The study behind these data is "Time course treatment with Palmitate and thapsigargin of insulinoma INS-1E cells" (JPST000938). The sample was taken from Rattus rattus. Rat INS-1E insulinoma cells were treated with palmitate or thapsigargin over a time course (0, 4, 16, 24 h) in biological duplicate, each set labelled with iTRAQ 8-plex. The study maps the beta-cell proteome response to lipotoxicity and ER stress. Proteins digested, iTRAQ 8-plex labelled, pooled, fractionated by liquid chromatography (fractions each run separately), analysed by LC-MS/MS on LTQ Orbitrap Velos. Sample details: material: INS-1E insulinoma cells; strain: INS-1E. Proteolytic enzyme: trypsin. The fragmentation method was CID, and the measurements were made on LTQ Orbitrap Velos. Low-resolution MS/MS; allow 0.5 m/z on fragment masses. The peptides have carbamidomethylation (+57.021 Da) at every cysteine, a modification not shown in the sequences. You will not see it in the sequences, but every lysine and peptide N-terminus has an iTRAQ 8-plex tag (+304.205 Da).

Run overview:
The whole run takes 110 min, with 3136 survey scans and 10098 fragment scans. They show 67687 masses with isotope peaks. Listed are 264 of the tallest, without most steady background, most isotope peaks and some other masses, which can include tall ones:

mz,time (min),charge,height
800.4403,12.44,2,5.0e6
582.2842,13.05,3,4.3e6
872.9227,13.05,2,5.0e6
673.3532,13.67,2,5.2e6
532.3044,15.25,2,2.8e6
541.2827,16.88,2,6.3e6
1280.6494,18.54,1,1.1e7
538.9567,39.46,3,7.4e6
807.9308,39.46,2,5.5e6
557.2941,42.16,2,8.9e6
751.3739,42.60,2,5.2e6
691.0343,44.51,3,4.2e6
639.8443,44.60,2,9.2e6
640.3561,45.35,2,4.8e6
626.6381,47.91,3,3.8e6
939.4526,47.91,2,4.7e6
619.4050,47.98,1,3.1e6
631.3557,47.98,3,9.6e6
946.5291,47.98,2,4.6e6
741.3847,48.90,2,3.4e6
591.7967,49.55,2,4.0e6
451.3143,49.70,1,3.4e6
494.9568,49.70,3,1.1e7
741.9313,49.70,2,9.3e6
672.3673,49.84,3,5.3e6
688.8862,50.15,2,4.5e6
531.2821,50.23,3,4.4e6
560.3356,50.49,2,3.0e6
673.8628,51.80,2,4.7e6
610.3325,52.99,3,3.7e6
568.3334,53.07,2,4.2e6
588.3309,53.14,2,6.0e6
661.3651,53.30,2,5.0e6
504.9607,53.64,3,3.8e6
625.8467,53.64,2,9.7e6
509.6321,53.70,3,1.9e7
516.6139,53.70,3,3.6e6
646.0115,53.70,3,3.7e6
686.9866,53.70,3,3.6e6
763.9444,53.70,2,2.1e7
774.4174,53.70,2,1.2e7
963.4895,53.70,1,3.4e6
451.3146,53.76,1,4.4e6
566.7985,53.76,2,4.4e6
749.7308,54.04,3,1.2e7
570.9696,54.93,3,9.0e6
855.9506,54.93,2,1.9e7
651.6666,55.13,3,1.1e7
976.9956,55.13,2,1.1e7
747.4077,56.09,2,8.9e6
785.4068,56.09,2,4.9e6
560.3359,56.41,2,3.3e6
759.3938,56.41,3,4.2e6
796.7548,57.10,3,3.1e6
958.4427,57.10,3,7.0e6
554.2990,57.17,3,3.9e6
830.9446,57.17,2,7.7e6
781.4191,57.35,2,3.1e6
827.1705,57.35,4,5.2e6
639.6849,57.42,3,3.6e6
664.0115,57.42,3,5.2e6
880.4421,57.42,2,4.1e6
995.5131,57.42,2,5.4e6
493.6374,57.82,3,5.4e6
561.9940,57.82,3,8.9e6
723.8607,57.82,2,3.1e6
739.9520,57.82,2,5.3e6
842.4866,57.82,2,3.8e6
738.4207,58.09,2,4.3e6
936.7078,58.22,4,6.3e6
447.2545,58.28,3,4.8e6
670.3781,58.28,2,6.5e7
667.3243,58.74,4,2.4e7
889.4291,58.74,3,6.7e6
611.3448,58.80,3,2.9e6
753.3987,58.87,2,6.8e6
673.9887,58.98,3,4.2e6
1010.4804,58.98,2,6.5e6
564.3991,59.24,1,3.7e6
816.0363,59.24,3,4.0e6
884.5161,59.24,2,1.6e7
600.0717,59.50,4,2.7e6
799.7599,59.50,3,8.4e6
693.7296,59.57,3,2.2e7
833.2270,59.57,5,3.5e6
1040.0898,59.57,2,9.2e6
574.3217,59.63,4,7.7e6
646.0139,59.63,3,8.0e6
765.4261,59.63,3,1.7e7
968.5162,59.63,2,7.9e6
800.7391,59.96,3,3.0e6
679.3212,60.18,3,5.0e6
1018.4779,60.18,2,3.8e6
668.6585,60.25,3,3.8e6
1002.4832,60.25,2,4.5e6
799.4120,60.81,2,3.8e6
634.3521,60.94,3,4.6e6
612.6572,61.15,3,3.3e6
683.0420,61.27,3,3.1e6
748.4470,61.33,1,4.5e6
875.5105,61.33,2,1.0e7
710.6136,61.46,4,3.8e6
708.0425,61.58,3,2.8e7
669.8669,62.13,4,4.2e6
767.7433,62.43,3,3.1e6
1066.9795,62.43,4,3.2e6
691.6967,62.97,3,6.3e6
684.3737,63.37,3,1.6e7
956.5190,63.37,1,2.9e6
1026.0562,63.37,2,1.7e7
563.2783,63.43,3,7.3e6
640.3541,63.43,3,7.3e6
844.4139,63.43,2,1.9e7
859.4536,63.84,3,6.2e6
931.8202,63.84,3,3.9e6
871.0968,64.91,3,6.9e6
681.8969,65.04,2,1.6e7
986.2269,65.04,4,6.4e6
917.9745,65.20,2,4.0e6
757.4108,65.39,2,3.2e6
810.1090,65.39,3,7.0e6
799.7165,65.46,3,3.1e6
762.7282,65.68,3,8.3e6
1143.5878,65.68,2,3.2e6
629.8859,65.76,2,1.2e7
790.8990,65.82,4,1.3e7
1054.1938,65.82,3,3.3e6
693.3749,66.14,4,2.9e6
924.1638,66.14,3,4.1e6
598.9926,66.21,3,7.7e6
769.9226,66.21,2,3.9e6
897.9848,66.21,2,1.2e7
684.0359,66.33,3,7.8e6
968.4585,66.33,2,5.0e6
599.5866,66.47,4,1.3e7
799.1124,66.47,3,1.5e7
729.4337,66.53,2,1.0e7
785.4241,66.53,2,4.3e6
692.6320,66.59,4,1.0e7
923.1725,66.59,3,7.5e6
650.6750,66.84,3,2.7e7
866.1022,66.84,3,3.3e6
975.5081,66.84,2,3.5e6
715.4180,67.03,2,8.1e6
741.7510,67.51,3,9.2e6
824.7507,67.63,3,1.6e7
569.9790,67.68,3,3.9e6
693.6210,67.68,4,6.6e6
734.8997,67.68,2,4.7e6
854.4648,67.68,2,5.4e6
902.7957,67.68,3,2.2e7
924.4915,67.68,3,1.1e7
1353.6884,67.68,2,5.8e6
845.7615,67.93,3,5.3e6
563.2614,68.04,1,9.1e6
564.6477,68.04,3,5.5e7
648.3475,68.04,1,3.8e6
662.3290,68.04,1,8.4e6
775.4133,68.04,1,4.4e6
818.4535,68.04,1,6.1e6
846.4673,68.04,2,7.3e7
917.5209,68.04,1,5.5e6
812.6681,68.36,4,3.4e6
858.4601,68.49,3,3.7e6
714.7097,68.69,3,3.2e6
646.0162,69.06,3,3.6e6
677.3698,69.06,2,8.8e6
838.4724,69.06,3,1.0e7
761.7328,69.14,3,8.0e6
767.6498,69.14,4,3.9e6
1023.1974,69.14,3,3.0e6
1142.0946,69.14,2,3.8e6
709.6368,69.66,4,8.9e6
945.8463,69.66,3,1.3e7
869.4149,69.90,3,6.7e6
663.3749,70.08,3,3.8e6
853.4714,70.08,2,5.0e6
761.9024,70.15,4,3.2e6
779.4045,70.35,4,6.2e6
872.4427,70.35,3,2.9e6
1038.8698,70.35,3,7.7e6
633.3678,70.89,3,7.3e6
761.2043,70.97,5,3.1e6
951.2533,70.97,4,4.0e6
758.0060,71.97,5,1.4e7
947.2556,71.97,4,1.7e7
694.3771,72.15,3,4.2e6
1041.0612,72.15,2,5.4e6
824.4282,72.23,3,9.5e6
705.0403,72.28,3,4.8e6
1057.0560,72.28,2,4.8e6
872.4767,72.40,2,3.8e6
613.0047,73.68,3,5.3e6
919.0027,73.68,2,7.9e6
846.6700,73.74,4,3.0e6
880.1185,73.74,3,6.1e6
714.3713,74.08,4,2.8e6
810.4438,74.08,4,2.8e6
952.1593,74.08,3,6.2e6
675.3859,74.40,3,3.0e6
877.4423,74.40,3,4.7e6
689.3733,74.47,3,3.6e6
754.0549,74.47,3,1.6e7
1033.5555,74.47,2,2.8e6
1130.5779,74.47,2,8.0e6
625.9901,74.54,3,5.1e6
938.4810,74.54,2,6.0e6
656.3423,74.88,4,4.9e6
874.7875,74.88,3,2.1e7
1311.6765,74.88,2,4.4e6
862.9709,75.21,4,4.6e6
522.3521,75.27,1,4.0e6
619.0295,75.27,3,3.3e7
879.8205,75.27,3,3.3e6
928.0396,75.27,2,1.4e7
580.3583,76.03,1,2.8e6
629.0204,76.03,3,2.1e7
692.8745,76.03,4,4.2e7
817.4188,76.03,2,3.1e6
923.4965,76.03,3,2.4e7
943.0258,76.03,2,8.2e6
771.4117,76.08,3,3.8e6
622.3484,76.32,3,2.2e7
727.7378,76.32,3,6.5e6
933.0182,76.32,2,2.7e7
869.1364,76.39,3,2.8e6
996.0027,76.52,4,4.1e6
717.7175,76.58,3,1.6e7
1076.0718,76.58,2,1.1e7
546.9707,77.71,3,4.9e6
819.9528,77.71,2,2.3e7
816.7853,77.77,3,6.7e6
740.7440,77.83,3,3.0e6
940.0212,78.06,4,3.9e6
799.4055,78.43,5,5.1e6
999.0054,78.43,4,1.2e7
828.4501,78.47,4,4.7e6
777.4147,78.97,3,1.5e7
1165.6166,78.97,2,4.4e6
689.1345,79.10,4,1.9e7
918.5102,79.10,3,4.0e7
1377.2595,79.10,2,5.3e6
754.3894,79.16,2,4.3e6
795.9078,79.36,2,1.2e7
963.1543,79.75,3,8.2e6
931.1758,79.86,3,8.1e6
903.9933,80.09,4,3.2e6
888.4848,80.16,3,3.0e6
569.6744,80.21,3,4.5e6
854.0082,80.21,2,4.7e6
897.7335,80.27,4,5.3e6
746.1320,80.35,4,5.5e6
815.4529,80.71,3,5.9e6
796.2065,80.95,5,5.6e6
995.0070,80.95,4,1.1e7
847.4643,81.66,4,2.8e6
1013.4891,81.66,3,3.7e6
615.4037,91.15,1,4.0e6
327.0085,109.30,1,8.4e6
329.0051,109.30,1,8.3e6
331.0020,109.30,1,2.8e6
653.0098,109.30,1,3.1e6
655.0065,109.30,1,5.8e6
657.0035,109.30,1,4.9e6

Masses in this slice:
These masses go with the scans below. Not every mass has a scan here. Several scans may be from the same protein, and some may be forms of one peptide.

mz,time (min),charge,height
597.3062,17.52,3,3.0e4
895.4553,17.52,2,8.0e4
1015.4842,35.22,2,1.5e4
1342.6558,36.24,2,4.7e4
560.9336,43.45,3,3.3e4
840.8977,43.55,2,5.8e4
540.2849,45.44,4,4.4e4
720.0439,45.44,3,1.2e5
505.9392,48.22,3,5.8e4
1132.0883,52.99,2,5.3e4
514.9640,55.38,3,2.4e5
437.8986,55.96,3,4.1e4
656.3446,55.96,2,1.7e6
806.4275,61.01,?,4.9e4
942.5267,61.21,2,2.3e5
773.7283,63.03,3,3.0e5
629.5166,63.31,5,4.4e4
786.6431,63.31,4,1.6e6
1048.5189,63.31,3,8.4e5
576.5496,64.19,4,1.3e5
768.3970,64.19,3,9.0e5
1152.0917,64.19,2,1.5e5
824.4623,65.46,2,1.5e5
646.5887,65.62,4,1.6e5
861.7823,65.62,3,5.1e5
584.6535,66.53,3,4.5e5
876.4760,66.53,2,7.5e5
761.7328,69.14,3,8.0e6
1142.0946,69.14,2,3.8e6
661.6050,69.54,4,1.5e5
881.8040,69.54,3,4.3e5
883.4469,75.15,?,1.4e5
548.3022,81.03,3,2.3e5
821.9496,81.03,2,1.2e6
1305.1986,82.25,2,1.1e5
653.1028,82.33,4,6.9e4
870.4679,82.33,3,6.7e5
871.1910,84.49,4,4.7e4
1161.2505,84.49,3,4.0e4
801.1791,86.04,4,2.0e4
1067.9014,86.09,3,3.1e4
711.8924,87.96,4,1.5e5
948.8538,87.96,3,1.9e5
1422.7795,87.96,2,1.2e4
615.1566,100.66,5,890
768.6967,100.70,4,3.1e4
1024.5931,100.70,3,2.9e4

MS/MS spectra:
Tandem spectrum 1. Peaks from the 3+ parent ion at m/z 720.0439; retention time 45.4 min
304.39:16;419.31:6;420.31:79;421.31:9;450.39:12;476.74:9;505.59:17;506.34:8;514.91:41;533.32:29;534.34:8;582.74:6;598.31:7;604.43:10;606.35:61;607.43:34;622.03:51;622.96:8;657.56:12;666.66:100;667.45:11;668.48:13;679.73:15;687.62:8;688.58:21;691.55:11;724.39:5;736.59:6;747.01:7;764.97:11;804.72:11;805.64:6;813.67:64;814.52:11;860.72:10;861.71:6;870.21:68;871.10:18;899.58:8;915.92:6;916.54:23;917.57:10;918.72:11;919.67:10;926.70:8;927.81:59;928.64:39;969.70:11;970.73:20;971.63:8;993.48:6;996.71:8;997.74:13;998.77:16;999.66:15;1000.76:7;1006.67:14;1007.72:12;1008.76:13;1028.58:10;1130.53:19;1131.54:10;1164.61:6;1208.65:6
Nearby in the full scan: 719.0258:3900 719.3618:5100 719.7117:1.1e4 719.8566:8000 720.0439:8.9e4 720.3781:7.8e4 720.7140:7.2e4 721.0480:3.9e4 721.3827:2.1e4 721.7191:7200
Annotated peaks: y2^2+ 304.39 | b1 420.31 | b1 isotope 421.31 | y5^2+ 514.91 | b2 533.32 | b2 isotope 534.34 | y2 607.43 | y7^2+ 622.03 | y8^2+ 679.73 | y3 736.59 | y10^2+ 764.97 | y11^2+ 813.67 | y12^2+ 870.21 | y4 899.58 | b6 916.54 | b6 isotope 917.57 | y5 1028.58 | b8 1130.53 | b8 isotope 1131.54
Call: DLPNGDVDEYEKR, 99%
Protein: RNA helicase (Ddx50, D3ZG48, Rattus norvegicus)

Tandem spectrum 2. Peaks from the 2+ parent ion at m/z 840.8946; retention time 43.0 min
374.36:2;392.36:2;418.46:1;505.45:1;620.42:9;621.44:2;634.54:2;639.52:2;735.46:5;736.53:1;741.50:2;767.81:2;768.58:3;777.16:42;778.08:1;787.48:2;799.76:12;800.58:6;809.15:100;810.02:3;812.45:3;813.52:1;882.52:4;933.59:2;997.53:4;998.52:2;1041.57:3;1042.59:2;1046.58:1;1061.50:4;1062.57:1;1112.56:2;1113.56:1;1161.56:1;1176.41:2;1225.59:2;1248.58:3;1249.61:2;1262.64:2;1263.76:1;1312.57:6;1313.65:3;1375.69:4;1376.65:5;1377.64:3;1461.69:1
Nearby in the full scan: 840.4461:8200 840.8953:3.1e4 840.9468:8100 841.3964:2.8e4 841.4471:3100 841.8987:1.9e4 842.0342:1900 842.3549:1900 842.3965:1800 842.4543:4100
Annotated peaks: b1 392.36 | b3 620.42 | b3 isotope 621.44 | b5 882.52 | y8 1061.50 | y8 isotope 1062.57
Call: SIDM[Oxidation]DNYM[Oxidation]LSR, 90%
Protein: HECT and RLD domain containing E3 ubiquitin protein ligase family member 1 (Herc1, A0A0G2JTT6, Rattus norvegicus)

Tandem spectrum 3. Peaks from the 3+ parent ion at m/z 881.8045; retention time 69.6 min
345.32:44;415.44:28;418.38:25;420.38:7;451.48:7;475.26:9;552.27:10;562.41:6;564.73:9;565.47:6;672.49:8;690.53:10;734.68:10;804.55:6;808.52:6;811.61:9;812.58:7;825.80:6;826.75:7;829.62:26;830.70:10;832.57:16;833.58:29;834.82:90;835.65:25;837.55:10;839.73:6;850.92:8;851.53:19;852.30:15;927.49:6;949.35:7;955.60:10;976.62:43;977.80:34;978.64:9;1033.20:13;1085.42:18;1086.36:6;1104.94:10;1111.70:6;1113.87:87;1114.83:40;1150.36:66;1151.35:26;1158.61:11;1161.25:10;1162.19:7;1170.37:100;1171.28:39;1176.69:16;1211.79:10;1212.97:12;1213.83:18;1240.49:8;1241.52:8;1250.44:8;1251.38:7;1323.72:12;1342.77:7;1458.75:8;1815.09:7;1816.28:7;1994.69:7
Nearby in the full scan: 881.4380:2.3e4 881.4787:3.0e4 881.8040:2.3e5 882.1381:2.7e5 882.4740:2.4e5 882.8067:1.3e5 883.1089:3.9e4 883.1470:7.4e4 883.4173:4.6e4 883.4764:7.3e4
Annotated peaks: y3 345.32 | y7^2+ 415.44 | b1 418.38 | b2 475.26 | b3 562.41 | b4-H2O 672.49 | b4 690.53 | y13^2+ 734.68 | b6 804.55 | y7-H2O 811.61 | y7 829.62 | y7 isotope 830.70 | a7 833.58 | y15^2+ 834.82 | b15^2+ 850.92 | y8-NH3 927.49 | b8 976.62 | y21^2+ 1085.42 | y10-NH3 1111.70 | y22^2+ 1113.87 | b20^2+ 1150.36 | b10-H2O 1158.61 | b10 1176.69 | b16 1815.09 | b16 isotope 1816.28
Call: LGSQGGGDLSPLELADVNRDGLR, 99%
Protein: Protein FAM234B (Fam234b, D3ZWJ9, Rattus norvegicus)

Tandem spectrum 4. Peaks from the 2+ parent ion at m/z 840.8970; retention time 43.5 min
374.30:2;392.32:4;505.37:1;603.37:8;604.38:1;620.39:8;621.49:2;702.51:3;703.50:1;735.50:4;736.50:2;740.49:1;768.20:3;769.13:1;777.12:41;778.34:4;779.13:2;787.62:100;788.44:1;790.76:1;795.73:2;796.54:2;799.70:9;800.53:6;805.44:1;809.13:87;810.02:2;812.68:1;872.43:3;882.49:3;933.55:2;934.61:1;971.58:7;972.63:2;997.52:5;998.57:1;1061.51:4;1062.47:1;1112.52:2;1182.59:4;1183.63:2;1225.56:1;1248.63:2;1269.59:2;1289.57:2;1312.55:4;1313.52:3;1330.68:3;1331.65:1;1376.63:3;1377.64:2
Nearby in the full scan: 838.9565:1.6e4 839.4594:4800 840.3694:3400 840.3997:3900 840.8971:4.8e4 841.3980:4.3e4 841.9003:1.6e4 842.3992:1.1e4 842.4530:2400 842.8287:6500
The same precursor as scan 2 and at about the same time. Shared peaks include scan 2's b1, b3, b5 and y8.
Annotated peaks: b1 392.32 | b3-NH3 603.37 | b3-NH3 isotope 604.38 | b3 620.39 | b3 isotope 621.49 | b5 882.49 | y8 1061.51 | y8 isotope 1062.47
Call: SIDM[Oxidation]DNYM[Oxidation]LSR, 90%
Protein: HECT and RLD domain containing E3 ubiquitin protein ligase family member 1 (Herc1, A0A0G2JTT6, Rattus norvegicus)

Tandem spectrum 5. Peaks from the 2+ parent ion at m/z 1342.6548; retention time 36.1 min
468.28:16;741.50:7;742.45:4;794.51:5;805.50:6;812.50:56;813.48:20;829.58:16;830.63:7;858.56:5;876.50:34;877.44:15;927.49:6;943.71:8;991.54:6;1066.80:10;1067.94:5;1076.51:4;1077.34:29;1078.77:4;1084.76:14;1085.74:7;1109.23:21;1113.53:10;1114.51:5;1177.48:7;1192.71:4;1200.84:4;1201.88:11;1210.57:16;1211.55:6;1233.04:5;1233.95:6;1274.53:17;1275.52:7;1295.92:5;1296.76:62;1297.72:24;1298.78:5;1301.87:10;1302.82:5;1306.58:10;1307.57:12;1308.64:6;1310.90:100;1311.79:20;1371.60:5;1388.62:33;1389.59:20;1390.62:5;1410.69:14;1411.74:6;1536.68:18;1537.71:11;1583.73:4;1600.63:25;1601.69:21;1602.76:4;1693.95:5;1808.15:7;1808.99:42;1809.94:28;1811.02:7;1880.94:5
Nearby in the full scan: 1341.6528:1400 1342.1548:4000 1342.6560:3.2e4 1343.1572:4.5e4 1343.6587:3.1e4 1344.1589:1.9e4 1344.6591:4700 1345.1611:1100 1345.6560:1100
Annotated peaks: none
Call: unknown

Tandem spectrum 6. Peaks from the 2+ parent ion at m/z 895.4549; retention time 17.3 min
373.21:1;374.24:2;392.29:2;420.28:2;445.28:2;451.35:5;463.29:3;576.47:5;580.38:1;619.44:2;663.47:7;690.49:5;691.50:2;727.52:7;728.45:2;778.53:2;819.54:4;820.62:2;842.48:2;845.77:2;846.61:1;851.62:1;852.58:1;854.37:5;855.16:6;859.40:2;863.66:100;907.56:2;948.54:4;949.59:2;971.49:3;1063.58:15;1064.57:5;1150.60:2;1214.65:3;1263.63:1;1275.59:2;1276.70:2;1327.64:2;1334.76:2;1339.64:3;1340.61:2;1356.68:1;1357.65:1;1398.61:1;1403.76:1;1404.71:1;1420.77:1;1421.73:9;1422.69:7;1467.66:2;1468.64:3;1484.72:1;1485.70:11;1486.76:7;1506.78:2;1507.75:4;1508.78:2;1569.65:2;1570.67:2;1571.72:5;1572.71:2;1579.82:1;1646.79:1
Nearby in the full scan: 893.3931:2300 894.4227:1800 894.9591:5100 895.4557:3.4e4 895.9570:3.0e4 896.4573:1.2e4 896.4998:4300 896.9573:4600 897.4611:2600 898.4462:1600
Annotated peaks: y1 451.35 | b2 463.29 | b3 576.47 | y2 580.38 | b4 690.49 | b4 isotope 691.50 | y3 727.52 | y3 isotope 728.45 | b5 819.54 | b5 isotope 820.62 | y4 842.48 | b6 948.54 | b6 isotope 949.59 | y5 971.49 | b7 1063.58 | b7 isotope 1064.57 | y7 1214.65 | b9 1339.64 | b9 isotope 1340.61
Call: SALNEEDM[Oxidation]EK, 99%
Protein: HEAT repeat containing 5B (Heatr5b, A0ABK0LGW6, Rattus norvegicus)

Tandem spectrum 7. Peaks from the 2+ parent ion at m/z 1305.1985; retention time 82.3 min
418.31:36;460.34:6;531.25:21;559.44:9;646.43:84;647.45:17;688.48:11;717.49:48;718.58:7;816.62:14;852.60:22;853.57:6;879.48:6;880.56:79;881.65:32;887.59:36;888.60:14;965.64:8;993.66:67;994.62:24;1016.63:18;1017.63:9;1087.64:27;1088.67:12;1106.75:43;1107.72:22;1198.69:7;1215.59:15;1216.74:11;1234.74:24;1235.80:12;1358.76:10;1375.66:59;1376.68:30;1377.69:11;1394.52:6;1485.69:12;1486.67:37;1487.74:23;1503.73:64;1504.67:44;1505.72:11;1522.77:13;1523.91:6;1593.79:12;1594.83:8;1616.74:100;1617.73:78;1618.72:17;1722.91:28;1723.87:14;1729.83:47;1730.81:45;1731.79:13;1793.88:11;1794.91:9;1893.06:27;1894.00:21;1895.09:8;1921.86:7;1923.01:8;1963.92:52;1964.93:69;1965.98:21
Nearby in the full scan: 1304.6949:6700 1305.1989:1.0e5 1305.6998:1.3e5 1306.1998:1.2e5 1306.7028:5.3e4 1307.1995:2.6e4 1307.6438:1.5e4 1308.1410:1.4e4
Annotated peaks: b1 418.31 | y4 460.34 | b2 531.25 | y5 559.44 | b3 646.43 | b3 isotope 647.45 | y6 or y12^2+ 688.48 | b4 717.49 | b4 isotope 718.58 | y7 816.62 | a5 852.60 | b5 880.56 | b5 isotope 881.65 | y8 887.59 | y8 isotope 888.60 | a6 965.64 | b6 993.66 | b6 isotope 994.62 | y9 1016.63 | y9 isotope 1017.63 | y10 1087.64 | b7 1106.75 | b7 isotope 1107.72 | y11-NH3 1198.69 | y11 1215.59 | b8 1234.74 | b8 isotope 1235.80 | y12 1375.66 | y12 isotope 1376.68 | y13-H2O 1485.69 | y13-NH3 1486.67 | y13-NH3 isotope 1487.74 | y13 1503.73 | y13 isotope 1504.67 | b10 1522.77 | b10 isotope 1523.91 | b11 1593.79 | b11 isotope 1594.83 | y14 1616.74 | y14 isotope 1617.73 | b12 1722.91 | b12 isotope 1723.87 | y15 1729.83 | y15 isotope 1730.81 | b13 1793.88 | b13 isotope 1794.91 | y16 1893.06 | y16 isotope 1894.00 | b14 1921.86 | b14 isotope 1923.01 | y17 1963.92 | y17 isotope 1964.93
Call: LIDAYIIQCQAEAQEVTIAR, 99%
Protein: BRO1 domain-containing protein BROX (Brox, Q4V8K5, Rattus norvegicus)

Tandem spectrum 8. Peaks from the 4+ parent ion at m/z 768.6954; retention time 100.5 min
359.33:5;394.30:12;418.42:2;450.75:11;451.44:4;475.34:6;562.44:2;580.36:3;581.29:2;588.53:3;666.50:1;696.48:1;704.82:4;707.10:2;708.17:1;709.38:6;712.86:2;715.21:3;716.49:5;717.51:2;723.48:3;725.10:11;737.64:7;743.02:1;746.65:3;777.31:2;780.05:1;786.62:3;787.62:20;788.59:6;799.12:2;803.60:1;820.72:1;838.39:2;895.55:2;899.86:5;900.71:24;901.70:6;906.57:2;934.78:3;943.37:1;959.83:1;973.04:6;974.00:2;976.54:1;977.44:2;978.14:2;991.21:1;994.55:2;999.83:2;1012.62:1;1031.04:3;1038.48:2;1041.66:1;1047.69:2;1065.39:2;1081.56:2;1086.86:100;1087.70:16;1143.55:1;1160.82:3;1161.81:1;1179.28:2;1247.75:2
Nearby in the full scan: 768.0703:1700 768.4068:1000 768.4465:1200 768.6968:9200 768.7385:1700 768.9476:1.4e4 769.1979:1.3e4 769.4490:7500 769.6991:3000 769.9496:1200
Annotated peaks: b5^2+ 394.30 | b1 418.42 | y1 451.44 | b2 475.34 | y2 580.36 | y2 isotope 581.29 | b3 588.53 | y3 709.38 | b4 716.49 | b4 isotope 717.51 | b5 787.62 | b6 900.71 | b6 isotope 901.70 | y16^2+ 1038.48 | y17^2+ 1086.86 | b10-NH3 1247.75
Call: LGLQALPPGLLVVEEIISSEEEK, 99%
Protein: tRNA (carboxymethyluridine(34)-5-O)-methyltransferase (Alkbh8, A0ABK0LFY7, Rattus norvegicus)

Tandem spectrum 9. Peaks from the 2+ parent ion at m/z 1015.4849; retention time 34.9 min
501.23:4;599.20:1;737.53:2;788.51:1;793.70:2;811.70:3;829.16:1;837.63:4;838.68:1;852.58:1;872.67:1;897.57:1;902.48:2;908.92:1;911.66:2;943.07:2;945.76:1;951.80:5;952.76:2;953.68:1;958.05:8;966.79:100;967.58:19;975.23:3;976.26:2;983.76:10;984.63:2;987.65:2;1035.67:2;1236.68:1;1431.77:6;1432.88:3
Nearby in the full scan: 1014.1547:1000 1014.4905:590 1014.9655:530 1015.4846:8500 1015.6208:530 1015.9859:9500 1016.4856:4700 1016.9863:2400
Annotated peaks: none
Call: not identified

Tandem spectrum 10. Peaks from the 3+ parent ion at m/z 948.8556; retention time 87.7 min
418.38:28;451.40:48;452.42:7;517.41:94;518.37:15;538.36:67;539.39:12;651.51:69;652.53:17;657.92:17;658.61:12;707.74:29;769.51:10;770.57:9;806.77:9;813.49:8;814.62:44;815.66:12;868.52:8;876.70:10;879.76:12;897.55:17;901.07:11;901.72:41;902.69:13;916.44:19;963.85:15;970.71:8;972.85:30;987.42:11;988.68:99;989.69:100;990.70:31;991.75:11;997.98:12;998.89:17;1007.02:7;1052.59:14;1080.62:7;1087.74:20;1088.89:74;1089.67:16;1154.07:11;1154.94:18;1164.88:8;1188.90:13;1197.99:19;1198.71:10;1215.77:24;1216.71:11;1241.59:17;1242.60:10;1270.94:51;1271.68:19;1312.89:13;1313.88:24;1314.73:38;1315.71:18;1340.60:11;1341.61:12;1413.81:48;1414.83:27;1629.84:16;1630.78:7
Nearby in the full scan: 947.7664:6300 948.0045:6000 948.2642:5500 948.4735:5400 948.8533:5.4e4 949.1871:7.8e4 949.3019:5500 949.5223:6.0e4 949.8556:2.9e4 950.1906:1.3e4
Annotated peaks: b1 418.38 | y1 451.40 | y1 isotope 452.42 | b2 517.41 | b2 isotope 518.37 | y2 538.36 | y2 isotope 539.39 | y3 651.51 | y3 isotope 652.53 | b10^2+ or y10-H2O^2+ 707.74 | y12-H2O^2+ or b12-H2O^2+ 806.77 | y4 814.62 | b5 876.70 | b13^2+ 879.76 | y5 901.72 | y5 isotope 902.69 | y6-H2O 970.71 | b15^2+ 972.85 | y6 988.68 | b6 989.69 | b6 isotope 990.70 | b16-H2O^2+ 1007.02 | y7 1087.74 | b17-H2O^2+ 1088.89 | b18^2+ 1154.07 | y18^2+ 1164.88 | b19-H2O^2+ 1188.90 | b19^2+ 1197.99 | y8-NH3 or b8-NH3 1198.71 | y8 or b8 1215.77 | b9 1314.73 | b9 isotope 1315.71 | b10 1413.81 | b10 isotope 1414.83 | y12 or b12 1629.84
Call: LVPDM[Oxidation]IPEVVSEQVSSYLSK, 99%
Protein: Cytosolic non-specific dipeptidase (Cndp2, Q6Q0N1, Rattus norvegicus)

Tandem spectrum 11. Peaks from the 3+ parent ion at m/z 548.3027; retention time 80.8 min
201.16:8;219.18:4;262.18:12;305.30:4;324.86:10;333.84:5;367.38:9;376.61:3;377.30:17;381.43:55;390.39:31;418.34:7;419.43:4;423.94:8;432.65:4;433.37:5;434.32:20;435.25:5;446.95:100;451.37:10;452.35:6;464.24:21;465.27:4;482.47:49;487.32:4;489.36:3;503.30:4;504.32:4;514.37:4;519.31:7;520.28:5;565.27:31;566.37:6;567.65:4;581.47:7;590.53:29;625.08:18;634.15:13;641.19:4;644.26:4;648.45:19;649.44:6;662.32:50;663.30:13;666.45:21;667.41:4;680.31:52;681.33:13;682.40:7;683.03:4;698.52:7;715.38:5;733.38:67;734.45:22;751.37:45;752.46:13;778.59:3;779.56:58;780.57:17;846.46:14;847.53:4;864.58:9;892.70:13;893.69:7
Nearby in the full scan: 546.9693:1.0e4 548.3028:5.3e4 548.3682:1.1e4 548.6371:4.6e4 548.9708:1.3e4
Annotated peaks: y2 262.18 | y7-H2O^2+ 367.38 | y3 377.30 | b4^2+ 390.39 | y8^2+ 432.65 | b5^2+ 446.95 | y4 464.24 | y4 isotope 465.27 | b6^2+ 482.47 | y9^2+ 489.36 | y5 565.27 | y5 isotope 566.37 | b8^2+ 590.53 | b9-H2O^2+ 625.08 | b9^2+ 634.15 | b3-H2O 648.45 | b3-H2O isotope 649.44 | b3 666.45 | b3 isotope 667.41 | y6 680.31 | y6 isotope 681.33 | y7 751.37 | y7 isotope 752.46 | b4 779.56 | b4 isotope 780.57 | y8-H2O 846.46 | y8-H2O isotope 847.53 | a5 or y8 864.58 | b5 892.70 | b5 isotope 893.69
Call: FITLLADTSDSR, 99%
Protein: Integrator complex subunit 1 (Ints1, F1M8D7, Rattus norvegicus)

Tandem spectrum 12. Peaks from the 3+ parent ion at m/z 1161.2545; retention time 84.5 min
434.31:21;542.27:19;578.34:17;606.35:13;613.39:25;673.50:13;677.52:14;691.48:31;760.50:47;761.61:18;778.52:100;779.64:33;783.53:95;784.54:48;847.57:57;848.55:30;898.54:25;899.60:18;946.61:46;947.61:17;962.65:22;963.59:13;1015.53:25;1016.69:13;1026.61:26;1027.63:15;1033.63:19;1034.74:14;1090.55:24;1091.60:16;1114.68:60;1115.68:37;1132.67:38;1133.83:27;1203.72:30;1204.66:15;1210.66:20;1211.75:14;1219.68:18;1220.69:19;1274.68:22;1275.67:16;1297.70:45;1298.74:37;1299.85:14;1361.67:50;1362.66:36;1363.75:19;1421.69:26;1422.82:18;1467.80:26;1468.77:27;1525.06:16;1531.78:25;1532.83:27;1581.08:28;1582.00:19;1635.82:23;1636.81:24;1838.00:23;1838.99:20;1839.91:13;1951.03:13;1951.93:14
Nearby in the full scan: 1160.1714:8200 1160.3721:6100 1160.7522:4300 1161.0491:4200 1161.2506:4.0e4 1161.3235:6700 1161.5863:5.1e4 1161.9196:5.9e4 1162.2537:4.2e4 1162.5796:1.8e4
Annotated peaks: b1 434.31 | b3 578.34 | y4 606.35 | b4-H2O 673.50 | y5 677.52 | b4 691.48 | b5-H2O 760.50 | b5-H2O isotope 761.61 | b5 778.52 | b5 isotope 779.64 | y7 847.57 | y7 isotope 848.55 | b7 946.61 | b7 isotope 947.61 | y8 962.65 | y8 isotope 963.59 | b8-H2O 1015.53 | b8-H2O isotope 1016.69 | b8 1033.63 | b8 isotope 1034.74 | y9 1090.55 | y9 isotope 1091.60 | b9-H2O 1114.68 | b9-H2O isotope 1115.68 | b9 1132.67 | b9 isotope 1133.83 | y10 1203.72 | y10 isotope 1204.66 | b10 1219.68 | y11 1274.68 | y11 isotope 1275.67 | y12 1361.67 | y12 isotope 1362.66 | b12 1421.69 | b12 isotope 1422.82 | y30^2+ 1525.06 | y14 1531.78 | y14 isotope 1532.83 | b29^2+ 1581.08 | b14 1635.82 | b14 isotope 1636.81 | b16 1838.00 | b16 isotope 1838.99 | b17 1951.03 | b17 isotope 1951.93
Call: EGSLSPASVSSDTLSDLGISALQDGLAFHM[Oxidation]R, 99%
Protein: Acetyl-CoA carboxylase 1 (Acaca, P11497, Rattus norvegicus)

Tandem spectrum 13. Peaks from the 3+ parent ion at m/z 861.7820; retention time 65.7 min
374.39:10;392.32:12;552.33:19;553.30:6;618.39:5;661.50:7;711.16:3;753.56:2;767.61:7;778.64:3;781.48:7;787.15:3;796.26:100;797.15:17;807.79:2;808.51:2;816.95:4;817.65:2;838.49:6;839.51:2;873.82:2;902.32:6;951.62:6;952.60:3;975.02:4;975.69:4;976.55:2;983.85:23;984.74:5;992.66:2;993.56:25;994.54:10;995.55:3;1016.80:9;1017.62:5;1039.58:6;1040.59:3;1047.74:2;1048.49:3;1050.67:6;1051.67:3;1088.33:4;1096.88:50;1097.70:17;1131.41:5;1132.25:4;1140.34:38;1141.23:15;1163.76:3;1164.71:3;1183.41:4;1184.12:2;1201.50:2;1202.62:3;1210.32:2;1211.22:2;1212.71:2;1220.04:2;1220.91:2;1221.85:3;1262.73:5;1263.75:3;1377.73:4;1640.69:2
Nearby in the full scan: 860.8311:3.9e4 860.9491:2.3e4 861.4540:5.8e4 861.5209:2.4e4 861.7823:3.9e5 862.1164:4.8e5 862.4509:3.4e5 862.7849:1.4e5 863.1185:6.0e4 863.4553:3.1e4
Annotated peaks: b1 392.32 | y4 552.33 | y4 isotope 553.30 | b3 618.39 | b9^2+ 661.50 | b10^2+ 711.16 | y14^2+ 796.26 | b12^2+ 816.95 | y7 838.49 | y7 isotope 839.51 | y8 951.62 | y8 isotope 952.60 | y17^2+ 983.85 | b6 993.56 | b6 isotope 994.54 | b16^2+ 1016.80 | y19^2+ 1096.88 | y10 1163.76 | y10 isotope 1164.71 | y11 1262.73 | y11 isotope 1263.75 | y12 1377.73
Call: SPEYPDGRDVIVIGNDITYR, 99%
Protein: Acetyl-CoA carboxylase 1 (Acaca, P11497, Rattus norvegicus)

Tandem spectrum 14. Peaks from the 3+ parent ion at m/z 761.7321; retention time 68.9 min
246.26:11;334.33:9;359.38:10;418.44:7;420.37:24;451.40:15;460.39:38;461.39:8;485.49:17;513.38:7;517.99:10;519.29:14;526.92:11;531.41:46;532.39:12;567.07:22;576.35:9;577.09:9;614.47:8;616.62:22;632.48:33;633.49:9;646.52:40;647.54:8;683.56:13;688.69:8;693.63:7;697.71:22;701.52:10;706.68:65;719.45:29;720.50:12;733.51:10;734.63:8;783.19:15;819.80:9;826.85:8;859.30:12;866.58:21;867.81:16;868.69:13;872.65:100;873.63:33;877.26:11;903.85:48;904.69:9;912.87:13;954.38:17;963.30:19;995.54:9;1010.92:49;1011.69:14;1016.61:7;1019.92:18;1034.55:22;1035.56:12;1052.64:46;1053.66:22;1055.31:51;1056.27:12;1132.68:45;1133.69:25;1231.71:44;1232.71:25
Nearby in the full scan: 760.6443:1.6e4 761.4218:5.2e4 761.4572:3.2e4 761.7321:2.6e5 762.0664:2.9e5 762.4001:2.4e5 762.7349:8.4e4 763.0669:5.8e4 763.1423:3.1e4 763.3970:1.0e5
Annotated peaks: y2 246.26 | y3 359.38 | b1 418.44 | y4 460.39 | y4 isotope 461.39 | y10-H2O^2+ 517.99 | y10^2+ 526.92 | y5 531.41 | y5 isotope 532.39 | y11^2+ 576.35 | y6-H2O 614.47 | y6 632.48 | y6 isotope 633.49 | b3 646.52 | b3 isotope 647.54 | y7-H2O 701.52 | y13^2+ 706.68 | y7 719.45 | y7 isotope 720.50 | b11^2+ 783.19 | y15^2+ 819.80 | b12^2+ 826.85 | y8 866.58 | b5 872.65 | b5 isotope 873.63 | b13^2+ or y16^2+ 877.26 | b14-H2O^2+ 903.85 | b14^2+ 912.87 | b15^2+ 963.30 | y9 995.54 | b16-H2O^2+ 1010.92 | b16^2+ 1019.92 | y10-H2O 1034.55 | y10-H2O isotope 1035.56 | y10 1052.64 | y10 isotope 1053.66 | b17^2+ 1055.31 | b7 1132.68 | b7 isotope 1133.69 | b8 1231.71 | b8 isotope 1232.71
Call: LLDPEPYVGEM[Oxidation]STATLAR, 99%
Protein: Cullin-associated NEDD8-dissociated protein 2 (Cand2, Q9R0L4, Rattus norvegicus)

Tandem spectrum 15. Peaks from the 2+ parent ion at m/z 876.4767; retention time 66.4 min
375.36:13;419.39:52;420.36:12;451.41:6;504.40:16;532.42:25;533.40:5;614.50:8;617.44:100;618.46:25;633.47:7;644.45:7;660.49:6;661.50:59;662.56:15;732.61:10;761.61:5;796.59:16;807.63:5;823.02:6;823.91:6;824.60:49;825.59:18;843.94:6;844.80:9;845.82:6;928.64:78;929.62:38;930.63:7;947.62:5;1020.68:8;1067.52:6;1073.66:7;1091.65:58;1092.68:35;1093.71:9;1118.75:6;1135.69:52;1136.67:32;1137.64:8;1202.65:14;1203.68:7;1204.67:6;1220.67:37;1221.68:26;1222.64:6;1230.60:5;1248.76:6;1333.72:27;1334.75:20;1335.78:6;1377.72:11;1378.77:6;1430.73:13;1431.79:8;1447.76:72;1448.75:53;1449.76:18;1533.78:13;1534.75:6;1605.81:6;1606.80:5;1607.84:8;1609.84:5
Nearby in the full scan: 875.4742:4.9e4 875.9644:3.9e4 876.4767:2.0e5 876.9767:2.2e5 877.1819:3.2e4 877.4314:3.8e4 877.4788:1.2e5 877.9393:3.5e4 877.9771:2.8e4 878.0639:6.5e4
Annotated peaks: y3 375.36 | b1 419.39 | b1 isotope 420.36 | y4 or a2 504.40 | b2 532.42 | b2 isotope 533.40 | y5 617.44 | y5 isotope 618.46 | a3 633.47 | b3-NH3 644.45 | b3 661.50 | b3 isotope 662.56 | y6 732.61 | a4 796.59 | b4-NH3 807.63 | b4 824.60 | b4 isotope 825.59 | y8 928.64 | y8 isotope 929.62 | b6 1020.68 | y9-H2O 1073.66 | y9 1091.65 | y9 isotope 1092.68 | b7-NH3 1118.75 | b7 1135.69 | b7 isotope 1136.67 | y10-H2O 1202.65 | y10 1220.67 | y10 isotope 1221.68 | b8 1248.76 | y11 1333.72 | y11 isotope 1334.75 | b9 1377.72 | b9 isotope 1378.77
Call: NIEYPVDLEISR, 99%
Protein: Ubiquitin carboxyl-terminal hydrolase 10 (Usp10, Q3KR59, Rattus norvegicus)

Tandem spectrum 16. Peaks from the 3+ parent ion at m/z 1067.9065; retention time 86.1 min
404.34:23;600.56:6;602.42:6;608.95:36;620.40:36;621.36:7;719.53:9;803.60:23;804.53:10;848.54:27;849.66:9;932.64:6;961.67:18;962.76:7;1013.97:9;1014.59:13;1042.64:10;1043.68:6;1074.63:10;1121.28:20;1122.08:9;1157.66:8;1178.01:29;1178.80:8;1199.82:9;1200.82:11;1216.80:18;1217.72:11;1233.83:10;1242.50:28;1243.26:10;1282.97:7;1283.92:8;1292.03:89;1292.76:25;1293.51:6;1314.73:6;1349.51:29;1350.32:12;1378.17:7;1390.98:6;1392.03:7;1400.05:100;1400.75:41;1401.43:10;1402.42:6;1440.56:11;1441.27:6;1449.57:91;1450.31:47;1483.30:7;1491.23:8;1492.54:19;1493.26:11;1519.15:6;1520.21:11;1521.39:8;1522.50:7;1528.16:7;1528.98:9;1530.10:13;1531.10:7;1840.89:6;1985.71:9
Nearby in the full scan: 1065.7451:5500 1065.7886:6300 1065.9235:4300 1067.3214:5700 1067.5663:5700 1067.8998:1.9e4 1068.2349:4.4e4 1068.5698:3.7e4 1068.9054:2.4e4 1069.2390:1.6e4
Annotated peaks: b1 404.34 | b3-H2O 602.42 | y10^2+ 608.95 | b3 620.40 | b3 isotope 621.36 | b4 719.53 | y7 803.60 | y7 isotope 804.53 | b5 848.54 | b5 isotope 849.66 | y8 932.64 | b6 961.67 | b6 isotope 962.76 | y17^2+ 1013.97 | y9-H2O 1042.64 | b7 1074.63 | y19^2+ 1121.28 | b8-H2O 1157.66 | y20^2+ 1178.01 | y10 1216.80 | y10 isotope 1217.72 | y21^2+ 1242.50 | y22-H2O^2+ 1282.97 | y22^2+ 1292.03 | y11-NH3 1314.73 | y23^2+ 1349.51 | y24-H2O^2+ 1390.98 | y24^2+ 1400.05 | b22^2+ 1400.75
Call: VTDVELITGLSFYQDRQESVSELLR, 99%
Protein: Ectonucleotide pyrophosphatase/phosphodiesterase family member 1 (Enpp1, Q924C3, Rattus norvegicus)

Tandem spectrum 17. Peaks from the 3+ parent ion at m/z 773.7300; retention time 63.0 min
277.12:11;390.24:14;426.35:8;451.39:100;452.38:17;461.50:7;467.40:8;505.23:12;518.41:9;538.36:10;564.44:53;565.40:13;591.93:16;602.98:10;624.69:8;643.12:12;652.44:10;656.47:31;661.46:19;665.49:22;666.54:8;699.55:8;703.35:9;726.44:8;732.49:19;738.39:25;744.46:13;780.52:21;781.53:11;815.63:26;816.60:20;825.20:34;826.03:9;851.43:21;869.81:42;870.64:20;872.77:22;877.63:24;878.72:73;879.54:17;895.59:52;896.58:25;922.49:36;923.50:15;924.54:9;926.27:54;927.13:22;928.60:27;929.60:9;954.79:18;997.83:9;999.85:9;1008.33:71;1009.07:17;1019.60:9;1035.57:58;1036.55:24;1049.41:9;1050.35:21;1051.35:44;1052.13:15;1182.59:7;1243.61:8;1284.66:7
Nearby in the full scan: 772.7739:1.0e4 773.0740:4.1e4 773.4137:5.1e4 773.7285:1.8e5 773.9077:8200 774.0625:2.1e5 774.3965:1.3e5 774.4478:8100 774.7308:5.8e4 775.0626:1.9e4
Annotated peaks: none
Call: none found

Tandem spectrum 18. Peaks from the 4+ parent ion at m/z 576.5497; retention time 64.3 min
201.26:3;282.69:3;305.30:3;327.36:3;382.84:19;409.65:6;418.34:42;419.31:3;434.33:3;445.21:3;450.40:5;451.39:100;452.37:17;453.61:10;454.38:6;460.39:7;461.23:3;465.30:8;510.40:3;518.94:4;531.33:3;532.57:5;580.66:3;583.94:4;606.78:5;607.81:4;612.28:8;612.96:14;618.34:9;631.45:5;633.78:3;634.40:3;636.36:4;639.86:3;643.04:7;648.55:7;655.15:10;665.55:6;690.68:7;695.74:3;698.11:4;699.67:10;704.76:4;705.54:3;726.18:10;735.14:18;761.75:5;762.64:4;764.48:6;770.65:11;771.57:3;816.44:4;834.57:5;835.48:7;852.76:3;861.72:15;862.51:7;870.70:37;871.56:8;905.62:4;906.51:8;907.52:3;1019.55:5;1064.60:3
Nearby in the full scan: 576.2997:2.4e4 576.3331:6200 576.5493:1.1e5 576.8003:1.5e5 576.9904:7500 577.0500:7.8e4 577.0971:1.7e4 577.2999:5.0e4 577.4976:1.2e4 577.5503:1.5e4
Annotated peaks: b4^2+ 382.84 | b5^2+ 418.34 | y1-NH3 434.33 | y1 451.39 | y1 isotope 452.37 | b1 465.30 | b7^2+ 510.40 | b8^2+ 583.94 | b3-H2O 618.34 | b3 636.36 | y8^2+ 643.04 | y3 665.55 | y9^2+ 699.67 | y10-H2O^2+ 726.18 | y10^2+ 735.14 | b4 764.48 | y11^2+ 770.65 | y12^2+ 834.57 | b5 835.48 | b13-H2O^2+ 861.72 | b13^2+ 870.70 | b6 906.51 | b6 isotope 907.52 | b7 1019.55
Call: CGNQAAIM[Oxidation]ELDDTLK, 99%
Protein: Serine/threonine-protein phosphatase 2A catalytic subunit alpha isoform (Ppp2ca, P63331, Rattus norvegicus) (or a close relative)

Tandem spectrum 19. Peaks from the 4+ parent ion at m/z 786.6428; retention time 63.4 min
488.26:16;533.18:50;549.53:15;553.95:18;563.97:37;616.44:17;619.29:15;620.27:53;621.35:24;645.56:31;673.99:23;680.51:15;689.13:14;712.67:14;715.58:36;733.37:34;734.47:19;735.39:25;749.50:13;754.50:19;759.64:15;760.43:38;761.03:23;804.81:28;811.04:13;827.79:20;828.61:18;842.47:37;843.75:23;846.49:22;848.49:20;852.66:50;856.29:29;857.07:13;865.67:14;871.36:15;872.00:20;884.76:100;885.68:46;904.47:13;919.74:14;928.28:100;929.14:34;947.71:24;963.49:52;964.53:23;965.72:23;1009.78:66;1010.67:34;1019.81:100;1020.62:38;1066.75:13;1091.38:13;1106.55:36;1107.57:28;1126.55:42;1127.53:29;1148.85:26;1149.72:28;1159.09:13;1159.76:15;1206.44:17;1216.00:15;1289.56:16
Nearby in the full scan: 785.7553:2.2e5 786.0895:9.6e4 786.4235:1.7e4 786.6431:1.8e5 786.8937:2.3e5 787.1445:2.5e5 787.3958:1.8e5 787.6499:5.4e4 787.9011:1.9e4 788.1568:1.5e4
Annotated peaks: y5 533.18 | y10^2+ 553.95 | y6 620.27 | y6 isotope 621.35 | y7 733.37 | y7 isotope 734.47 | b4 735.39 | y12^2+ 827.79 | y8 846.49 | b5 848.49 | y13^2+ 856.29 | y14^2+ 884.76 | y15^2+ or y22^3+ 928.28 | b6 963.49 | b6 isotope 964.53 | y16^2+ 1009.78 | b13^2+ 1019.81 | y17^2+ 1091.38 | y10 1106.55 | y10 isotope 1107.57 | b7 1126.55 | b7 isotope 1127.53 | y18^2+ 1148.85 | b15^2+ 1149.72 | b16^2+ 1206.44 | b8 1289.56
Call: GVNCIDYYSGGDKPYLISGADDR, 99%
Protein: Coatomer subunit beta' (Copb2, O35142, Rattus norvegicus)

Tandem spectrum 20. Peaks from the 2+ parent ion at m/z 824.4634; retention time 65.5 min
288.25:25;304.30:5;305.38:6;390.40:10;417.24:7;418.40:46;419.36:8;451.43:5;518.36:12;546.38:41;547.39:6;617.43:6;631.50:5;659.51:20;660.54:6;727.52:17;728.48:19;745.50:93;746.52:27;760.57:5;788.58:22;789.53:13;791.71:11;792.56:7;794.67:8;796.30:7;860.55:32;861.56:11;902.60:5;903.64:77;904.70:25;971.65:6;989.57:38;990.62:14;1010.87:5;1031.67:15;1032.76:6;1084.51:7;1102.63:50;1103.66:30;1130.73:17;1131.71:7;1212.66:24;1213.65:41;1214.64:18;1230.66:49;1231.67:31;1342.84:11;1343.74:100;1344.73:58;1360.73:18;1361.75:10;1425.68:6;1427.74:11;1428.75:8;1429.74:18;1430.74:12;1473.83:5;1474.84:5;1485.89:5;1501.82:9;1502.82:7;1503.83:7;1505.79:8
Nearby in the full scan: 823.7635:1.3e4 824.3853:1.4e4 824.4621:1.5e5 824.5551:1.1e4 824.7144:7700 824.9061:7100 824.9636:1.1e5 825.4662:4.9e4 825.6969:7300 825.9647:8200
Annotated peaks: y2 288.25 | a1 390.40 | y3 417.24 | b1 418.40 | b1 isotope 419.36 | y4 518.36 | b2 546.38 | b2 isotope 547.39 | y5 617.43 | a3 631.50 | b3 659.51 | b3 isotope 660.54 | y6-H2O 727.52 | y6-NH3 728.48 | y6 745.50 | y6 isotope 746.52 | a4 760.57 | b4 788.58 | b4 isotope 789.53 | y7 860.55 | y7 isotope 861.56 | b5 903.64 | b5 isotope 904.70 | y8-H2O 971.65 | y8 989.57 | y8 isotope 990.62 | b6 1031.67 | b6 isotope 1032.76 | y9-H2O 1084.51 | y9 1102.63 | y9 isotope 1103.66 | b7 1130.73 | b7 isotope 1131.71 | y10-H2O 1212.66 | y10-NH3 or b8-H2O 1213.65 | y10 1230.66 | b9-H2O 1342.84 | b9-NH3 1343.74 | b9-NH3 isotope 1344.73 | b9 1360.73 | b9 isotope 1361.75 | b10 1473.83 | b10 isotope 1474.84
Call: LQLEDQVTELR, 99%
Protein: Calcium-binding and coiled-coil domain-containing protein 1 (Calcoco1, Q66HR5, Rattus norvegicus)

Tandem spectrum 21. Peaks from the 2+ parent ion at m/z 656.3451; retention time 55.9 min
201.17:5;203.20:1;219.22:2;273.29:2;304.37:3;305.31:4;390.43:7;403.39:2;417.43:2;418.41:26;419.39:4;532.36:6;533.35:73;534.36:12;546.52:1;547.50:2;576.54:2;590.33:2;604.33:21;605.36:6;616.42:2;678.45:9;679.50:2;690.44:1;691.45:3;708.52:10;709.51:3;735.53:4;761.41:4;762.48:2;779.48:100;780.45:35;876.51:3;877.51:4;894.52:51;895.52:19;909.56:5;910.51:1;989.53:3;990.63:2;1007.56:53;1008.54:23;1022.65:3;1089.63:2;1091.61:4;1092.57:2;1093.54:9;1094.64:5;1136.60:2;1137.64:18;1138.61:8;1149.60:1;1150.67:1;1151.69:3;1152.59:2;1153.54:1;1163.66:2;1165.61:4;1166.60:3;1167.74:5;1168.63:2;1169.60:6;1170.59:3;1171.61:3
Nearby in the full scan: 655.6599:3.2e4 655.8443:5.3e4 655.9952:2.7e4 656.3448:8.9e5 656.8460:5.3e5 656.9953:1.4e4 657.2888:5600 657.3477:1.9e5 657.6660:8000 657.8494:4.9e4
Annotated peaks: a1 390.43 | b1 418.41 | b1 isotope 419.39 | b2 533.35 | b2 isotope 534.36 | y4-NH3 604.33 | y4-NH3 isotope 605.36 | y5 678.45 | y5 isotope 679.50 | b4 691.45 | y6-H2O 761.41 | y6 779.48 | y6 isotope 780.45 | y7-H2O 876.51 | y7-NH3 877.51 | y7 894.52 | y7 isotope 895.52 | b5 909.56 | b5 isotope 910.51 | b6 1022.65 | b7 1137.64 | b7 isotope 1138.61
Call: IDTGW[Dioxidation]LDR, 90%
Protein: Acetyl-CoA carboxylase 1 (Acaca, P11497, Rattus norvegicus)

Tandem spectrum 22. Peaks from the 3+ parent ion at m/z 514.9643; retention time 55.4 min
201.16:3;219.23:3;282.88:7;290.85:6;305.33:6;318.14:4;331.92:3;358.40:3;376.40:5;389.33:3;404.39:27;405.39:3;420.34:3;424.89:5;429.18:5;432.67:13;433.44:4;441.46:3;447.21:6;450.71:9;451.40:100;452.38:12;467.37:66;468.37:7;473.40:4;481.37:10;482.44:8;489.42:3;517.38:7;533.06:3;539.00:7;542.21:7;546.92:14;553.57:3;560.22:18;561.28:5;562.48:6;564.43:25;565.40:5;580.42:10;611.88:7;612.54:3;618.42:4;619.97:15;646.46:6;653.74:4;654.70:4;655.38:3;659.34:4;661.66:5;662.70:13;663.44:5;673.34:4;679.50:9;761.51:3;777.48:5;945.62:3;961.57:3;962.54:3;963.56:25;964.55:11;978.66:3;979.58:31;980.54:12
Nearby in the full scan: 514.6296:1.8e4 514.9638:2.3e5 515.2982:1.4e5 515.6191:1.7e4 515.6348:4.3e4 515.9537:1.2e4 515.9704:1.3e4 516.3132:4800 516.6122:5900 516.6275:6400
Annotated peaks: b5^2+ or y5^2+ 432.67 | y1 451.40 | y1 isotope 452.38 | b7^2+ or y7-H2O^2+ 546.92 | y2 580.42 | y3 679.50 | b6 or y6 963.56
Call: QM[Oxidation]VANVEK, 30%; M[Oxidation]QVANIDK, 20%
Protein: Isoform 1 of Vesicle transport through interaction with t-SNAREs homolog 1A (Vti1a, Q9JI51-2, Rattus norvegicus) (or a close relative), if the peptide is right

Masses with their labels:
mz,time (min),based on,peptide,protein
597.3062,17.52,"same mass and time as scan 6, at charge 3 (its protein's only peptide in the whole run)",SALNEEDM[Oxidation]EK,Heatr5b (rests on one peptide)
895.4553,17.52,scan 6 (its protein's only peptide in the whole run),SALNEEDM[Oxidation]EK,Heatr5b (rests on one peptide)
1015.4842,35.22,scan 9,unknown,-
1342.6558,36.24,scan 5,unknown,-
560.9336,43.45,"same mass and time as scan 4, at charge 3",SIDM[Oxidation]DNYM[Oxidation]LSR,Herc1
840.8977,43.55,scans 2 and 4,SIDM[Oxidation]DNYM[Oxidation]LSR,Herc1
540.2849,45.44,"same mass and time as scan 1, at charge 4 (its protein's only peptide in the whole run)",DLPNGDVDEYEKR,Ddx50 (rests on one peptide)
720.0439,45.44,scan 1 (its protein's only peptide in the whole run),DLPNGDVDEYEKR,Ddx50 (rests on one peptide)
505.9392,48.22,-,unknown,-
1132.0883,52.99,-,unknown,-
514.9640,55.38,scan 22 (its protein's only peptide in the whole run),QM[Oxidation]VANVEK (only a guess),"Vti1a (or a close relative), if the peptide is right (rests on one peptide)"
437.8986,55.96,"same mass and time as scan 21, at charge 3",IDTGW[Dioxidation]LDR,Acaca
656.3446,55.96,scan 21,IDTGW[Dioxidation]LDR,Acaca
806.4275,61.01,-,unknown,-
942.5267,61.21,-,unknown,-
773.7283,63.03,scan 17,unknown,-
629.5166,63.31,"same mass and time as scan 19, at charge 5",GVNCIDYYSGGDKPYLISGADDR,Copb2
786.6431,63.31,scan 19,GVNCIDYYSGGDKPYLISGADDR,Copb2
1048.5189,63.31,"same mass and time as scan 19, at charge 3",GVNCIDYYSGGDKPYLISGADDR,Copb2
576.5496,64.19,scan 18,CGNQAAIM[Oxidation]ELDDTLK,Ppp2ca (or a close relative)
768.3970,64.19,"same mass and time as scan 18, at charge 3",CGNQAAIM[Oxidation]ELDDTLK,Ppp2ca (or a close relative)
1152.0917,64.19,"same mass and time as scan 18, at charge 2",CGNQAAIM[Oxidation]ELDDTLK,Ppp2ca (or a close relative)
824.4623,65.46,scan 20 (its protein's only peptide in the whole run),LQLEDQVTELR,Calcoco1 (rests on one peptide)
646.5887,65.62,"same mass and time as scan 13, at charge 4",SPEYPDGRDVIVIGNDITYR,Acaca
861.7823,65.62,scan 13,SPEYPDGRDVIVIGNDITYR,Acaca
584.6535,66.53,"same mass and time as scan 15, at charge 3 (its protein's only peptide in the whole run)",NIEYPVDLEISR,Usp10 (rests on one peptide)
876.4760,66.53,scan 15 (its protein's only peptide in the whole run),NIEYPVDLEISR,Usp10 (rests on one peptide)
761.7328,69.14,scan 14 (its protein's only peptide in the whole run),LLDPEPYVGEM[Oxidation]STATLAR,Cand2 (rests on one peptide)
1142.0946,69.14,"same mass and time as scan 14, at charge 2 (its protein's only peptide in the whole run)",LLDPEPYVGEM[Oxidation]STATLAR,Cand2 (rests on one peptide)
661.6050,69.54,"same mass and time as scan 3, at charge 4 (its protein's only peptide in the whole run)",LGSQGGGDLSPLELADVNRDGLR,Fam234b (rests on one peptide)
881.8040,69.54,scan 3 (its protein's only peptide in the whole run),LGSQGGGDLSPLELADVNRDGLR,Fam234b (rests on one peptide)
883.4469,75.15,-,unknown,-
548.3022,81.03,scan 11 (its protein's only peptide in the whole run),FITLLADTSDSR,Ints1 (rests on one peptide)
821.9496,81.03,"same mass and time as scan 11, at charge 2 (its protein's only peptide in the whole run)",FITLLADTSDSR,Ints1 (rests on one peptide)
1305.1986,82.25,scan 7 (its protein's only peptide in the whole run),LIDAYIIQCQAEAQEVTIAR,Brox (rests on one peptide)
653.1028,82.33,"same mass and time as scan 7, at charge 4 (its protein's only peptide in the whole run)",LIDAYIIQCQAEAQEVTIAR,Brox (rests on one peptide)
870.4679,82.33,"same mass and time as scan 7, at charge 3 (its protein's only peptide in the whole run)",LIDAYIIQCQAEAQEVTIAR,Brox (rests on one peptide)
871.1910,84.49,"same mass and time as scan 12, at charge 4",EGSLSPASVSSDTLSDLGISALQDGLAFHM[Oxidation]R,Acaca
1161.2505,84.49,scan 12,EGSLSPASVSSDTLSDLGISALQDGLAFHM[Oxidation]R,Acaca
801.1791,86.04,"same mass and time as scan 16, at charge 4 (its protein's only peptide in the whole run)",VTDVELITGLSFYQDRQESVSELLR,Enpp1 (rests on one peptide)
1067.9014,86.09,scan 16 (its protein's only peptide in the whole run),VTDVELITGLSFYQDRQESVSELLR,Enpp1 (rests on one peptide)
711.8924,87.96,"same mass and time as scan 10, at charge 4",LVPDM[Oxidation]IPEVVSEQVSSYLSK,Cndp2
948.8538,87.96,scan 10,LVPDM[Oxidation]IPEVVSEQVSSYLSK,Cndp2
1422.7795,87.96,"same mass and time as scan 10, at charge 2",LVPDM[Oxidation]IPEVVSEQVSSYLSK,Cndp2
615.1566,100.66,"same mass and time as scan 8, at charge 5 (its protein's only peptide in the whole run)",LGLQALPPGLLVVEEIISSEEEK,Alkbh8 (rests on one peptide)
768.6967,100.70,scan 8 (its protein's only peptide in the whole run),LGLQALPPGLLVVEEIISSEEEK,Alkbh8 (rests on one peptide)
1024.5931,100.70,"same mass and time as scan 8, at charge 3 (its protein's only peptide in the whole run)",LGLQALPPGLLVVEEIISSEEEK,Alkbh8 (rests on one peptide)

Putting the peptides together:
- Scans 12, 13 and 21: 3 peptides of Acetyl-CoA carboxylase 1 (Acaca, P11497, Rattus norvegicus). These scans cover residues 45-75, 607-614 and 1667-1686 of its 2345 residues.